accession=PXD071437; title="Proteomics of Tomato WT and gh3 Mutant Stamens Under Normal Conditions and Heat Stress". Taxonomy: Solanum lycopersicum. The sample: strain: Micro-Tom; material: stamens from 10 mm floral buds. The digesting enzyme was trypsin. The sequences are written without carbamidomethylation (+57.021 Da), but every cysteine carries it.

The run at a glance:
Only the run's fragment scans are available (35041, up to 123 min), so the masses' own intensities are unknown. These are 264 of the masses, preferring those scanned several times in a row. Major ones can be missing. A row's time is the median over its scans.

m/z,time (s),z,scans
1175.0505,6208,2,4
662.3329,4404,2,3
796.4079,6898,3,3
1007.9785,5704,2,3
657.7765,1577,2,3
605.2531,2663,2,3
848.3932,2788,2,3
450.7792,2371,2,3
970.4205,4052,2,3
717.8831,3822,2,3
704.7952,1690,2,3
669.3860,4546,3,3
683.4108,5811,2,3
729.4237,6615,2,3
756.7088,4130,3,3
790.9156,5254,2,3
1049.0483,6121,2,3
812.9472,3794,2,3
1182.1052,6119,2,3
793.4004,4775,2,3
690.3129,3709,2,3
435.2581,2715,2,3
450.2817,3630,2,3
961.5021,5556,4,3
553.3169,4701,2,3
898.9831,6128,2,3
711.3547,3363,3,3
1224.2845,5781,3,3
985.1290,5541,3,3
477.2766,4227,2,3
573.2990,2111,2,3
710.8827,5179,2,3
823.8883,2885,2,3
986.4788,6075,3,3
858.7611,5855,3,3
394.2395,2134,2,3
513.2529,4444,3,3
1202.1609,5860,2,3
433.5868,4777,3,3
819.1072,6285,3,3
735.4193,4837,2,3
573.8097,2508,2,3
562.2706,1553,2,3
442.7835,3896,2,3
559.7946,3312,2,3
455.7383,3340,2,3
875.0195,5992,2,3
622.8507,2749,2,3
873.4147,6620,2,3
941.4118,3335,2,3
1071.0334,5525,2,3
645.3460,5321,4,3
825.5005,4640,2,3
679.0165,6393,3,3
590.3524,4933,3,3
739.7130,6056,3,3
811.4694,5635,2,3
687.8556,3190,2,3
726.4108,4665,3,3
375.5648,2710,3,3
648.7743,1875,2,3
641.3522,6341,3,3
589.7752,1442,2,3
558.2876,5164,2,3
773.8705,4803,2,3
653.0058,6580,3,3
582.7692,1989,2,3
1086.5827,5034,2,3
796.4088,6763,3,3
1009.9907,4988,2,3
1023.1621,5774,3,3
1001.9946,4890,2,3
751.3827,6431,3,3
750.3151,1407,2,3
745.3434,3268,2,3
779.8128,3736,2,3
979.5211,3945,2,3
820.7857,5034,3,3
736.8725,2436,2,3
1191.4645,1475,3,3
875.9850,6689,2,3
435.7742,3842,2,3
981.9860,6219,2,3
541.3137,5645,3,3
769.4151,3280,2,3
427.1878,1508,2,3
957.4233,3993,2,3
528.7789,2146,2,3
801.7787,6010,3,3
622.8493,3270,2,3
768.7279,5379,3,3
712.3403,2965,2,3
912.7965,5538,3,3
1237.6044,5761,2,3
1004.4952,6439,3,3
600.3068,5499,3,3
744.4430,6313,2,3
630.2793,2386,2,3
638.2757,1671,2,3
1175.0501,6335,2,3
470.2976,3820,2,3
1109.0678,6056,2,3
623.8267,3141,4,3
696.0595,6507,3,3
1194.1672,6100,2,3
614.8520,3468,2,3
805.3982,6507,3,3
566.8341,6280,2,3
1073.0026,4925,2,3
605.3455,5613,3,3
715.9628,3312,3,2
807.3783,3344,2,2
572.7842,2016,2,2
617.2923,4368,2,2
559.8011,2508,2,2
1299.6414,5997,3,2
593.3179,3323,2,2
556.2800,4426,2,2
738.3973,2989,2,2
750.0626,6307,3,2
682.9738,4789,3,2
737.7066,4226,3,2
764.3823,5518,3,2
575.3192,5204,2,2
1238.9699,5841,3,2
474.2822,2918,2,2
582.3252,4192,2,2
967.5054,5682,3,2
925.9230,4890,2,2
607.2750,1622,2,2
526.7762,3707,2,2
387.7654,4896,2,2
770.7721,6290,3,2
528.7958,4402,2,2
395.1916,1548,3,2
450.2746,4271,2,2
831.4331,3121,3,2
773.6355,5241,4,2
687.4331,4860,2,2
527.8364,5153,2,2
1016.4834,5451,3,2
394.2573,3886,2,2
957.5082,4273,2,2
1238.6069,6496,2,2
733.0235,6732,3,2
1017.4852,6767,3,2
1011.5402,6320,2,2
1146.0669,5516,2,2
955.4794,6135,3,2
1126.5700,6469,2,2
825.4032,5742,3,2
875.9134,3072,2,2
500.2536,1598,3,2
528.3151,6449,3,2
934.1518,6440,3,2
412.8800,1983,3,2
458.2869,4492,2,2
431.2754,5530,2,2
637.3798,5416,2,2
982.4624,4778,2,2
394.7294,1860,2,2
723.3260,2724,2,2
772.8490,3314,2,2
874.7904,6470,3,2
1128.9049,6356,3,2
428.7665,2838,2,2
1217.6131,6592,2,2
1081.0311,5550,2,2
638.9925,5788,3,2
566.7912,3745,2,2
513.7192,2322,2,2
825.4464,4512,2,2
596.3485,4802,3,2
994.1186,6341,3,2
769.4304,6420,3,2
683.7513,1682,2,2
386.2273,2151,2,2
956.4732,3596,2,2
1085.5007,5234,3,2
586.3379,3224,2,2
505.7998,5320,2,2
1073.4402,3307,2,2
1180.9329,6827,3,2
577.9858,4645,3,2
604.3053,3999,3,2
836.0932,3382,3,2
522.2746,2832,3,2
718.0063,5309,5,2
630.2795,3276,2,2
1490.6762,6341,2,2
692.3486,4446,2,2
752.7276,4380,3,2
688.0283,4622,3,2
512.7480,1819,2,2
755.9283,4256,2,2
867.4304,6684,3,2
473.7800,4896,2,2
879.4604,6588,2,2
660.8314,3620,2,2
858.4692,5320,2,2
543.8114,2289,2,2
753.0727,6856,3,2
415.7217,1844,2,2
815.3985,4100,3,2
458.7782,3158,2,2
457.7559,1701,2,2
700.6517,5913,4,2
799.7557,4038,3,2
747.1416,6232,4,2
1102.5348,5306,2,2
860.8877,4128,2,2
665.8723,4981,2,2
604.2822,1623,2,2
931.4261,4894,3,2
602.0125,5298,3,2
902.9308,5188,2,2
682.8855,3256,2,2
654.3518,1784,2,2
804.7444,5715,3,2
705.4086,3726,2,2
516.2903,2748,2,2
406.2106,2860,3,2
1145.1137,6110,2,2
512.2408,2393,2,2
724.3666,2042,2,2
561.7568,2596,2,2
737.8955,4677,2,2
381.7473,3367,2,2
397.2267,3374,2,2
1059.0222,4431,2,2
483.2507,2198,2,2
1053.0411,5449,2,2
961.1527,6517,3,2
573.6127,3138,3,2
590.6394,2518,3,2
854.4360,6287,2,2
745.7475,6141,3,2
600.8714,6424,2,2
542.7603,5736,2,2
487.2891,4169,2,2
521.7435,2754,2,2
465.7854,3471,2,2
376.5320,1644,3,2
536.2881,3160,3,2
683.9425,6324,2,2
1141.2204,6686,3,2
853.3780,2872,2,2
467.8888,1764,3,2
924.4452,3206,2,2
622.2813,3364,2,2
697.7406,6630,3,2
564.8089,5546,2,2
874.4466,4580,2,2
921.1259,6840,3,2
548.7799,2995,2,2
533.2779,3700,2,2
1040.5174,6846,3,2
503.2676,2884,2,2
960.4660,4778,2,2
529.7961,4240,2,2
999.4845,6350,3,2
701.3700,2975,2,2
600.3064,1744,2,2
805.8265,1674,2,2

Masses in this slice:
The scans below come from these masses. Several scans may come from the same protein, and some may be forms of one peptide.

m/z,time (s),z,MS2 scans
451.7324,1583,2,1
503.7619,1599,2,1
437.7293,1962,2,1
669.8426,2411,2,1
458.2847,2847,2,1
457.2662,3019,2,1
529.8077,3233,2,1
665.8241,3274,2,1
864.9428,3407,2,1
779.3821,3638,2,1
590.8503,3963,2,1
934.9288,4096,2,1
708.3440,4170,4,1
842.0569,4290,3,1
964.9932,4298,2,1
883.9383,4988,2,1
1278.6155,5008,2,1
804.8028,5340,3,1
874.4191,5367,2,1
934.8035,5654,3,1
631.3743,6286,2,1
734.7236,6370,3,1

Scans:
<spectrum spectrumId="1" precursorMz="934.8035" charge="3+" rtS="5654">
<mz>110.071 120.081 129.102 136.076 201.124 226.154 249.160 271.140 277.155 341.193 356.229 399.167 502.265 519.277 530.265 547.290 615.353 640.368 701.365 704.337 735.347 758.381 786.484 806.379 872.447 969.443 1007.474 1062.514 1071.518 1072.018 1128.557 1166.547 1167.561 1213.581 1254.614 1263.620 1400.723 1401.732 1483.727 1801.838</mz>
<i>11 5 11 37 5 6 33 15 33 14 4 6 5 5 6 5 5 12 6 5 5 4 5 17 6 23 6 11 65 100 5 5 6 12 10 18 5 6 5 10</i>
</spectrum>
Explained peaks: no ion series assigned
Leading candidate: not identified

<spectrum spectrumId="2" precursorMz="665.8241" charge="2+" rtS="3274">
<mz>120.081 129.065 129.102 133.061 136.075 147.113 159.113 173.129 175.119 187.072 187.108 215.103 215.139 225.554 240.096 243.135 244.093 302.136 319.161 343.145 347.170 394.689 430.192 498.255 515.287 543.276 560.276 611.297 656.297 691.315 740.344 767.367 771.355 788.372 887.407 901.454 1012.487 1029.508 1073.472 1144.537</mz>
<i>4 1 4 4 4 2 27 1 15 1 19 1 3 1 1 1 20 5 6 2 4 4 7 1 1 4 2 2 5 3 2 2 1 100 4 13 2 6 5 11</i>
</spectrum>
Explained peaks: a2 = 159.113; y1 = 175.119; b2 = 187.108; int. VD = 215.103; int. DQ = 244.093; b3 = 302.136; int. PMN = 343.145; y3 = 347.170; y7^2+ = 394.689; b4 = 430.192; b5 = 543.276; y5 = 560.276; y6 = 691.315; y7 = 788.372; y8 = 901.454; y9-NH3 = 1012.487; y9 = 1029.508; y10 = 1144.537
Leading candidate: SVDQLPMNVGDR (high, 99%)
Protein: beta-glucosidase (LOC101266643, A0A3Q7HVR3)

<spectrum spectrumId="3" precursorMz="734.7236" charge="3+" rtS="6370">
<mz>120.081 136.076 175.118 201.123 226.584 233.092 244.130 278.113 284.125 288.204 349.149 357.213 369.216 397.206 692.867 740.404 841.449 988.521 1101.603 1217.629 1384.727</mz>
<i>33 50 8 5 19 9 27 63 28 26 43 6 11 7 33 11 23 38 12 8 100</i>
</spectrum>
Explained peaks: immonium F = 120.081; immonium Y = 136.076; y1 = 175.118; int. LS = 201.123; int. SGV = 244.130; b2 = 278.113; int. PAD = 284.125; y2 = 288.204; b3 = 349.149; int. LSGV = 357.213; int. IPAD = 397.206; y12^2+ = 692.867; y6 = 740.404; y7 = 841.449; y8 = 988.521; y9 = 1101.603; y12 = 1384.727
Leading candidate: YNALSGVIPADLFTSLHDLR (fairly high, 90%)
Protein: Protein kinase domain-containing protein (LOC101254257, A0A3Q7IR84)

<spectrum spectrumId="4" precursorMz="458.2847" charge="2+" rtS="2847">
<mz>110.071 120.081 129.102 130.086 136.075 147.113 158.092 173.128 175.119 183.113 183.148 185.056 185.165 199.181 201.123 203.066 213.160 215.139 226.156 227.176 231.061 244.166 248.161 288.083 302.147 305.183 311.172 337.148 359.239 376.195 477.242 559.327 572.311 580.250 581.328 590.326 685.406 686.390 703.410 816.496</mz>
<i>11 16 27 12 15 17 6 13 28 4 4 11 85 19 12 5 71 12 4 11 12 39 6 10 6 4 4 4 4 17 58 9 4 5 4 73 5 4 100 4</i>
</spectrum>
Explained peaks: y1-NH3 = 158.092; y1 = 175.119; a2 = 185.165; int. II-CO = 199.181; b2 = 213.160; int. LT = 215.139; int. II = 227.176; y3-NH3 = 302.147; y4 = 376.195; y5 = 477.242; y6-H2O = 572.311; y6 = 590.326; y7-H2O = 685.406; y7-NH3 = 686.390; y7 = 703.410; y8 = 816.496
Leading candidate: VIILTGSGR (high, 99%)
Protein: Enoyl-CoA hydratase (LOC101263745, A0A3Q7EEW3)

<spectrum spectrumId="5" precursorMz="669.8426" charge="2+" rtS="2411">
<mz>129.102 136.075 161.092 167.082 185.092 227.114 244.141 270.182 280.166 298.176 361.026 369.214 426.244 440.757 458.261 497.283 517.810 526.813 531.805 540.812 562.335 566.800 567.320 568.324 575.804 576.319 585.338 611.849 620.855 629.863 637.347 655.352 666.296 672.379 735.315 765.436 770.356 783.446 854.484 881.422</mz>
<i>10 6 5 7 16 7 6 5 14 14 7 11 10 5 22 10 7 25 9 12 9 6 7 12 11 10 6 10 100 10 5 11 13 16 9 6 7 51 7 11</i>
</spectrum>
Explained peaks: y1-H2O = 129.102; b4 = 458.261; y8 = 881.422
Leading candidate: KSLEVMCSSLGK (low, 45%); else another sequence or form (low, 55%)
Protein: Myosin heavy chain-like protein (LOC101267725, A0A3Q7HMI8), if the peptide is right

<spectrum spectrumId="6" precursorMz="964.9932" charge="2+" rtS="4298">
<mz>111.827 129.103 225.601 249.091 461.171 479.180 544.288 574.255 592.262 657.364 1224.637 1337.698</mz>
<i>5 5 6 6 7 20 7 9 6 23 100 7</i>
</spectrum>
Explained peaks: b2 = 249.091; b4-H2O = 461.171; b4 = 479.180; y5 = 544.288; b5-H2O = 574.255; b5 = 592.262; y6 = 657.364; y12 = 1224.637; y13 = 1337.698
Leading candidate: TM(+15.99)TEIIPGLQGDLPANSR (fairly high, 90%)
Protein: beta-glucosidase (LOC101266643, A0A3Q7HVR3)

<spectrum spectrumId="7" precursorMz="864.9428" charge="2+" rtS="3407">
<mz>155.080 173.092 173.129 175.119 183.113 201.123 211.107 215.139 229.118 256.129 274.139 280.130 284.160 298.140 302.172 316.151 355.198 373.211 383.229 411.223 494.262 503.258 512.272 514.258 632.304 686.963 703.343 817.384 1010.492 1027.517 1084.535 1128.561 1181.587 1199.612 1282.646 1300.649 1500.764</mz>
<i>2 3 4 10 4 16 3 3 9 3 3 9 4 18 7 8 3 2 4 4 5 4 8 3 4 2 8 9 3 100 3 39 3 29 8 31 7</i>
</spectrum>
Explained peaks: int. TA-H2O = 155.080; int. TA = 173.092; y1 = 175.119; a2 = 201.123; b2-H2O = 211.107; int. LT = 215.139; b2 = 229.118; int. TAT-H2O = 256.129; int. TAT = 274.139; int. SLT-H2O = 284.160; b3-H2O = 298.140; int. SLT = 302.172; b3 = 316.151; int. SLTA = 373.211; int. ATPI = 383.229; b4-H2O = 411.223; y4 = 503.258; b5-H2O = 512.272; y9^2+ = 514.258; y5 = 632.304; y6 = 703.343; y7 = 817.384; y9-NH3 = 1010.492; y9 = 1027.517; y10 = 1128.561; y11-H2O = 1181.587; y11 = 1199.612; y12-H2O = 1282.646; y12 = 1300.649; y14 = 1500.764
Leading candidate: EVSLTATPINAEQAER (high, 99%)
Protein: Enoyl-CoA hydratase (LOC101263745, A0A3Q7EEW3)

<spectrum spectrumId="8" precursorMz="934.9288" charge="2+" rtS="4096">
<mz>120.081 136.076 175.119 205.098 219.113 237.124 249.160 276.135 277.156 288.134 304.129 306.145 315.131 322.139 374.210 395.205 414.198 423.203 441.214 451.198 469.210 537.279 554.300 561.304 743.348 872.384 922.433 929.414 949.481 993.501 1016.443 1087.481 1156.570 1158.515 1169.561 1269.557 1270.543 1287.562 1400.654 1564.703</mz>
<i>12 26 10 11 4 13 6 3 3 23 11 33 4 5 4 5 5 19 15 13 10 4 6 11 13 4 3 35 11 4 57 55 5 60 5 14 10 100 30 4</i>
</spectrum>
Explained peaks: immonium F = 120.081; immonium Y = 136.076; y1 = 175.119; b2 = 205.098; int. YI-CO = 249.160; int. YI = 277.156; b3-H2O = 288.134; int. GTY-H2O = 304.129; b3 = 306.145; int. GTY = 322.139; y3 = 395.205; a4 = 441.214; b4-H2O = 451.198; b4 = 469.210; y6 = 743.348; y7 = 872.384; b9-H2O = 922.433; y8 = 929.414; y9 = 1016.443; y10 = 1087.481; y11 = 1158.515; y12-H2O = 1269.557; y12-NH3 = 1270.543; y12 = 1287.562; y13 = 1400.654
Leading candidate: FGTYIEAASGENFSGYR (high, 99%)
Protein: SPX domain-containing protein (A0A3Q7IPT1)

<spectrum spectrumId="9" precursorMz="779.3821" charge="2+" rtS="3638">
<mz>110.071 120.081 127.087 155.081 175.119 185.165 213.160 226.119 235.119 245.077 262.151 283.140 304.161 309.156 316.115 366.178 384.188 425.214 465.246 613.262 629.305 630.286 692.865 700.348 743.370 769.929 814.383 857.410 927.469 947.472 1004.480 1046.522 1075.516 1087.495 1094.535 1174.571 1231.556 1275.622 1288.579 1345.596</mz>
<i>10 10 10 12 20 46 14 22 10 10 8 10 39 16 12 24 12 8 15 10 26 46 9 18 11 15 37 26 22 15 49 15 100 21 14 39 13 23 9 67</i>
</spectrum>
Explained peaks: immonium F = 120.081; y1 = 175.119; a2 = 185.165; b2 = 213.160; y2 = 262.151; y3 = 425.214; y5 = 629.305; y6 = 700.348; y7 = 814.383; y8 = 927.469; y9 = 1087.495; y11 = 1231.556; y12 = 1288.579; y13 = 1345.596
Leading candidate: VLGGGSCLNAGFYSR (fairly high, 90%)
Protein: SPX domain-containing protein (A0A3Q7IPT1)

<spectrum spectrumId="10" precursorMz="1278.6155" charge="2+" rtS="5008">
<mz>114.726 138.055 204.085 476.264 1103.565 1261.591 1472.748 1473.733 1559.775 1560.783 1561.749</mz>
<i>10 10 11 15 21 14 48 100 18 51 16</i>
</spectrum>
Explained peaks: y4 = 476.264; y10 = 1103.565; y14 = 1472.748; y15 = 1559.775
Leading candidate: VIDGSTFNYSPGTNPQATVMMLGR (low, 60%); else another sequence or form (low, 40%)
Protein: SPX domain-containing protein (A0A3Q7IPT1), if the peptide is right

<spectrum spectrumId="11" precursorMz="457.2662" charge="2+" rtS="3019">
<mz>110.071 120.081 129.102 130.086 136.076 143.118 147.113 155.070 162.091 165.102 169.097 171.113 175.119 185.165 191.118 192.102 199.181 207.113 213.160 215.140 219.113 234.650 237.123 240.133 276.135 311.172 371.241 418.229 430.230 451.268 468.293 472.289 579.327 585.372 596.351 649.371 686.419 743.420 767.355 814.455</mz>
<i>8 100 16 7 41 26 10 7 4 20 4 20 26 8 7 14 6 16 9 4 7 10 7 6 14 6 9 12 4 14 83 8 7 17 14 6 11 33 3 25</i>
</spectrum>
Explained peaks: immonium F = 120.081; a2 = 143.118; b2 = 171.113; y1 = 175.119; int. AF-CO = 191.118; int. AF = 219.113; y4^2+ = 234.650; int. FQ = 276.135; y3 = 371.241; y4-NH3 = 451.268; y4 = 468.293; y5-NH3 = 579.327; y5 = 596.351; y6 = 743.420; y7 = 814.455
Leading candidate: VAFQPPVR (high, 99%)
Protein: SPX domain-containing protein (A0A3Q7IPT1)

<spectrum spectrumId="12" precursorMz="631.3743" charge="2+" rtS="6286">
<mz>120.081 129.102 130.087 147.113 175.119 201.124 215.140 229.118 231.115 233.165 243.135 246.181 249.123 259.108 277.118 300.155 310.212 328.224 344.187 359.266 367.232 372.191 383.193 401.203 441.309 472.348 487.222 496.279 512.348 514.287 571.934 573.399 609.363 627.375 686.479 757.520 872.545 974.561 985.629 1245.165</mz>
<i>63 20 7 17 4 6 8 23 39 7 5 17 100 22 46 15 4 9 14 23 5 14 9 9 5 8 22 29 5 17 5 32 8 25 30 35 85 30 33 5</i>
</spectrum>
Explained peaks: immonium F = 120.081; y1-H2O = 129.102; y1-NH3 = 130.087; y1 = 147.113; int. ID-CO = 201.124; int. LT = 215.140; int. ID = 229.118; y2 = 246.181; a2 = 249.123; b2-H2O = 259.108; b2 = 277.118; int. IDA = 300.155; int. LTL-H2O = 310.212; int. LTL = 328.224; y3 = 359.266; b3-H2O = 372.191; int. DALT = 401.203; int. LTLL = 441.309; y4 = 472.348; b4-H2O = 487.222; y5 = 573.399; y6 = 686.479; y7 = 757.520; y8 = 872.545; y9 = 985.629
Leading candidate: EFIDALTLLVK (high, 99%)
Protein: beta-glucosidase (LOC101266643, A0A3Q7HVR3)

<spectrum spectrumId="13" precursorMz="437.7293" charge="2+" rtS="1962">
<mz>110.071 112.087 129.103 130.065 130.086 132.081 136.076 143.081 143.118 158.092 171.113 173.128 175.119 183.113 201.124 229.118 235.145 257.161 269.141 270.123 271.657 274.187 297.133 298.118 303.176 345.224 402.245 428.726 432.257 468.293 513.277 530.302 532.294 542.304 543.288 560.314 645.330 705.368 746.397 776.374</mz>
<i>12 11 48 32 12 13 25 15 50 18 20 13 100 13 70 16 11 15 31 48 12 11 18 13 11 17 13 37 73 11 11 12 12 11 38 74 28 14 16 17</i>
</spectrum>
Explained peaks: immonium R-NH3 = 112.087; int. AV-CO = 143.118; y1-NH3 = 158.092; int. AV = 171.113; y1 = 175.119; y2-NH3 = 257.161; y5-H2O^2+ = 271.657; y2 = 274.187; b2-H2O = 297.133; b2-NH3 = 298.118; y3 = 345.224; parent-H2O^2+ = 428.726; y4 = 432.257; y5-H2O = 542.304; y5-NH3 = 543.288; y5 = 560.314; y6 = 746.397
Leading candidate: QWQSAVR (high, 99%)
Protein: SPX domain-containing protein (A0A3Q7IPT1)

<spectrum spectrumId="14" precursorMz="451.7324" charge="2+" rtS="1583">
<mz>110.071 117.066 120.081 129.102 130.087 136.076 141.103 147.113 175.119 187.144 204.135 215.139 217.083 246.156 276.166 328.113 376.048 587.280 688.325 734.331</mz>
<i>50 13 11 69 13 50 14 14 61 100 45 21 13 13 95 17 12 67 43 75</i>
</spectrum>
Explained peaks: no ion series assigned
Leading candidate: not identified

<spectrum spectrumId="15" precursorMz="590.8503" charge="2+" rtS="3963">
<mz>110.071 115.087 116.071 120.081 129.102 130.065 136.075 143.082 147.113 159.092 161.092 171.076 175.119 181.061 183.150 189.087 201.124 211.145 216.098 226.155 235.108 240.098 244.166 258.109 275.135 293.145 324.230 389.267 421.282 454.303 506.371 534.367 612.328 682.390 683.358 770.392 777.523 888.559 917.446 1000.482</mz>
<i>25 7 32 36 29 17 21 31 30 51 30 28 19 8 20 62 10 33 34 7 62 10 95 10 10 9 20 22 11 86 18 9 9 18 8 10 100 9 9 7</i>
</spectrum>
Explained peaks: y1-H2O = 129.102; y1 = 147.113; a2 = 161.092; b2-H2O = 171.076; int. PL-CO = 183.150; b2 = 189.087; int. PL = 211.145; int. SQ = 216.098; y2-H2O = 226.155; y2 = 244.166; b3-H2O = 258.109; int. PLL = 324.230; y7^2+ = 389.267; int. PLLP = 421.282; y4 = 454.303; int. PLLPL = 534.367; y7 = 777.523; y8-NH3 = 888.559
Leading candidate: STSQPLLPLPK (high, 99%)
Protein: beta-glucosidase (LOC101266643, A0A3Q7HVR3)

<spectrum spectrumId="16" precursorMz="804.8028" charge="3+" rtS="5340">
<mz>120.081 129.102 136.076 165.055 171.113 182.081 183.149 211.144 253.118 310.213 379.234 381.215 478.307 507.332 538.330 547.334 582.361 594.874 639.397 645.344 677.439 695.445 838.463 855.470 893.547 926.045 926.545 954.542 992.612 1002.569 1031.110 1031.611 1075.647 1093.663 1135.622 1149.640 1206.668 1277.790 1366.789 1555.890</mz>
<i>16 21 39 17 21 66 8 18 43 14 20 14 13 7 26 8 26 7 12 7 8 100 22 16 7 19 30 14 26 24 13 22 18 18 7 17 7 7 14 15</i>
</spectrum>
Explained peaks: no ion series assigned
Leading candidate: no reliable match

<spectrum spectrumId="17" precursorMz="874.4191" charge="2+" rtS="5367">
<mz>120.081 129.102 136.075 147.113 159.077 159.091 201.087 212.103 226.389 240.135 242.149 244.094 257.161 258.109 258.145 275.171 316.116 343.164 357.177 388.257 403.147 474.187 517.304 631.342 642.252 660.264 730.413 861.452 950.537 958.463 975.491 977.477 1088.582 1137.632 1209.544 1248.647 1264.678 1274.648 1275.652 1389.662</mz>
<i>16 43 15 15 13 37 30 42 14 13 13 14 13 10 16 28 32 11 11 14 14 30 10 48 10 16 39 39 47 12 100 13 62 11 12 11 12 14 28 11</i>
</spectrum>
Explained peaks: y1-H2O = 129.102; y1 = 147.113; b2 = 159.077; immonium W = 159.091; int. AE = 201.087; b3-H2O = 212.103; int. IQ = 242.149; int. NE = 244.094; y2-H2O = 257.161; y2-NH3 = 258.145; y2 = 275.171; int. AED = 316.116; int. VNE = 343.164; int. NEI = 357.177; y3 = 388.257; int. SAED = 403.147; b5 = 474.187; y4 = 517.304; y5 = 631.342; b6-H2O = 642.252; b6 = 660.264; y6 = 730.413; y7 = 861.452; y8-NH3 = 958.463; y8 = 975.491; y9 = 1088.582; y10 = 1274.648
Leading candidate: ASAEDWINMVNEIQK (high, 99%)
Protein: beta-glucosidase (LOC101266643, A0A3Q7HVR3)

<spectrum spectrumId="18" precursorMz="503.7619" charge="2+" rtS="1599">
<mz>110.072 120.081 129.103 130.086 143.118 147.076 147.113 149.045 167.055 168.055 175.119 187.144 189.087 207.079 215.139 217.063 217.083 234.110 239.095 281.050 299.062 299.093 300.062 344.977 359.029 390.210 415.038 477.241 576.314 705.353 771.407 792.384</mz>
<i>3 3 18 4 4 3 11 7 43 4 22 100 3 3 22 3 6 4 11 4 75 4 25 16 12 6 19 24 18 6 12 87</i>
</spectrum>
Explained peaks: y1 = 175.119; a2 = 187.144; int. SE-CO = 189.087; b2 = 215.139; int. SE = 217.083; y4 = 390.210; y5 = 477.241; y6 = 576.314; y7 = 705.353; y8 = 792.384
Leading candidate: TISEVSGTGR (high, 99%)
Protein: Large ribosomal subunit protein uL4m (LOC101261898, A0A3Q7JXX8)

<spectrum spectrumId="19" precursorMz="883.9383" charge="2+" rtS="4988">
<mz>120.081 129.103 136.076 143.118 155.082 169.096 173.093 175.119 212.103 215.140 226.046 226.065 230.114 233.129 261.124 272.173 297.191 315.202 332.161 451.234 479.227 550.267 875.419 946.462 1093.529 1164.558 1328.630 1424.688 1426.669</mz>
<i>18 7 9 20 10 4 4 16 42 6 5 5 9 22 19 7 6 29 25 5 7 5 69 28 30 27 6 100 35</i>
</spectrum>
Explained peaks: immonium F = 120.081; immonium Y = 136.076; b2-H2O = 155.082; int. AP = 169.096; b2 = 173.093; y1 = 175.119; b3-H2O = 212.103; b3 = 230.114; int. PY-CO = 233.129; int. PY = 261.124; int. PYA = 332.161; int. PYAF = 479.227; int. PYAFA = 550.267; y7 = 875.419; y8 = 946.462; y9 = 1093.529; y10 = 1164.558; y12 = 1424.688
Leading candidate: ATGIPYAFAPCIAVCR (high, 99%)
Protein: beta-glucosidase (LOC101266643, A0A3Q7HVR3)

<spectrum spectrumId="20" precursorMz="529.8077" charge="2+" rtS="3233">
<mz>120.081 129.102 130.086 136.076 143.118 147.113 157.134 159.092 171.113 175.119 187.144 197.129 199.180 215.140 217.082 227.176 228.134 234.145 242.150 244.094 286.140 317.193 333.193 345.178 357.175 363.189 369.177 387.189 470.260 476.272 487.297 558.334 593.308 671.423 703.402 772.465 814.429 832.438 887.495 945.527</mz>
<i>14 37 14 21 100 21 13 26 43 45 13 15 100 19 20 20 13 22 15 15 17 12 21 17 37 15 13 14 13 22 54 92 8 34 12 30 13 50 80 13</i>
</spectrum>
Explained peaks: y1-H2O = 129.102; y1-NH3 = 130.086; y1 = 147.113; a2 = 199.180; b2 = 227.176; y2 = 234.145; y3-H2O = 345.178; int. IEN = 357.175; y3 = 363.189; b4 = 470.260; y4 = 476.272; y6 = 703.402; y7-H2O = 814.429; y7 = 832.438; y8 = 945.527
Leading candidate: IIENIIESK (high, 99%)
Protein: SPX domain-containing protein (A0A3Q7IPT1)

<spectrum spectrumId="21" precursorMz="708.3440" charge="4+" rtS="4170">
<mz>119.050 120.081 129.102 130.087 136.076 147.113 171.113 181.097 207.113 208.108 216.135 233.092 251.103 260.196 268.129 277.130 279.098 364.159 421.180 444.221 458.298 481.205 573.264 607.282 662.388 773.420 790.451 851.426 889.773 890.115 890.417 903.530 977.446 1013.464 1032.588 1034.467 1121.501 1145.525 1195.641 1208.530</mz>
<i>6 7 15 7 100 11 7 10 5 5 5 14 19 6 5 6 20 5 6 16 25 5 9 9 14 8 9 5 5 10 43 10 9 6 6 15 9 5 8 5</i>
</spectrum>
Explained peaks: no ion series assigned
Leading candidate: no reliable match

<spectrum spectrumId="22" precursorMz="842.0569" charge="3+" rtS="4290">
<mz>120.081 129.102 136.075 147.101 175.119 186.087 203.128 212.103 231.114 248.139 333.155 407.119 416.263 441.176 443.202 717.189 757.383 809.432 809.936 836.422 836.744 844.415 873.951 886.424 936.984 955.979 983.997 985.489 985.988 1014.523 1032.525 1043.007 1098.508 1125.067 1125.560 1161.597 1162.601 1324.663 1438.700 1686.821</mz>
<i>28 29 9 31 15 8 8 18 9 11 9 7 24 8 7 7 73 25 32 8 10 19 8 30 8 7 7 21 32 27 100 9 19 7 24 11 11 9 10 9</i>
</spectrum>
Explained peaks: immonium F = 120.081; immonium Y = 136.075; y1 = 175.119; b2 = 212.103; y3 = 416.263; b4 = 441.176; y6 = 757.383; y7 = 886.424; y16^2+ = 985.489; y16^2+ isotope = 985.988; y8 = 1014.523; y9 = 1161.597; y9 isotope = 1162.601; y10 = 1324.663; y11 = 1438.700; y13 = 1686.821
Leading candidate: NPNDNPSVTFNYFKEPEDLQR (fairly high, 90%)
Protein: SPX domain-containing protein (A0A3Q7IPT1)

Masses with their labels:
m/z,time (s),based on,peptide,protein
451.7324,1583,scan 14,unknown,-
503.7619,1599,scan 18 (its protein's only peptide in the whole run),TISEVSGTGR,Large ribosomal subunit protein uL4m (A0A3Q7JXX8) (rests on one peptide)
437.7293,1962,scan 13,QWQSAVR,SPX domain-containing protein (A0A3Q7IPT1)
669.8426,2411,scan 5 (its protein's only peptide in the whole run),KSLEVMCSSLGK (only a guess),"Myosin heavy chain-like protein (A0A3Q7HMI8), if the peptide is right (rests on one peptide)"
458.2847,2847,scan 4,VIILTGSGR,Enoyl-CoA hydratase (A0A3Q7EEW3)
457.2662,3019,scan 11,VAFQPPVR,SPX domain-containing protein (A0A3Q7IPT1)
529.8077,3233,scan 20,IIENIIESK,SPX domain-containing protein (A0A3Q7IPT1)
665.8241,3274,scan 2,SVDQLPMNVGDR,beta-glucosidase (A0A3Q7HVR3)
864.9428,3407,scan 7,EVSLTATPINAEQAER,Enoyl-CoA hydratase (A0A3Q7EEW3)
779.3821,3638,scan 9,VLGGGSCLNAGFYSR,SPX domain-containing protein (A0A3Q7IPT1)
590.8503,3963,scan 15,STSQPLLPLPK,beta-glucosidase (A0A3Q7HVR3)
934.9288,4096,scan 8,FGTYIEAASGENFSGYR,SPX domain-containing protein (A0A3Q7IPT1)
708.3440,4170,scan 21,unknown,-
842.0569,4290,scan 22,NPNDNPSVTFNYFKEPEDLQR,SPX domain-containing protein (A0A3Q7IPT1)
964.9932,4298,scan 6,TM(+15.99)TEIIPGLQGDLPANSR,beta-glucosidase (A0A3Q7HVR3)
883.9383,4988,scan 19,ATGIPYAFAPCIAVCR,beta-glucosidase (A0A3Q7HVR3)
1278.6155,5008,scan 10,VIDGSTFNYSPGTNPQATVMMLGR (uncertain),"SPX domain-containing protein (A0A3Q7IPT1), if the peptide is right"
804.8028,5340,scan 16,unknown,-
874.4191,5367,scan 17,ASAEDWINMVNEIQK,beta-glucosidase (A0A3Q7HVR3)
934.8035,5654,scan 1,unknown,-
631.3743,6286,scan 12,EFIDALTLLVK,beta-glucosidase (A0A3Q7HVR3)
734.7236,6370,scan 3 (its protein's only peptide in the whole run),YNALSGVIPADLFTSLHDLR,Protein kinase domain-containing protein (A0A3Q7IR84) (rests on one peptide)

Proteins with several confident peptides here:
- Scans 2, 6, 12, 15, 17 and 19: 6 peptides of beta-glucosidase (LOC101266643, A0A3Q7HVR3). These scans cover residues 88-102, 160-175, 195-212, 346-356, 420-430 and 597-608 of its 628 residues.
- Scans 4 and 7: 2 peptides of Enoyl-CoA hydratase (LOC101263745, A0A3Q7EEW3). These scans cover residues 56-64 and 161-176 of its 265 residues.
- Scans 8, 9, 11, 13, 20 and 22: 6 peptides of SPX domain-containing protein (A0A3Q7IPT1). These scans cover residues 760-774, 801-815, 984-1000, 1068-1088 and 1095-1103 of its 1244 residues. Scan 10 may belong here too.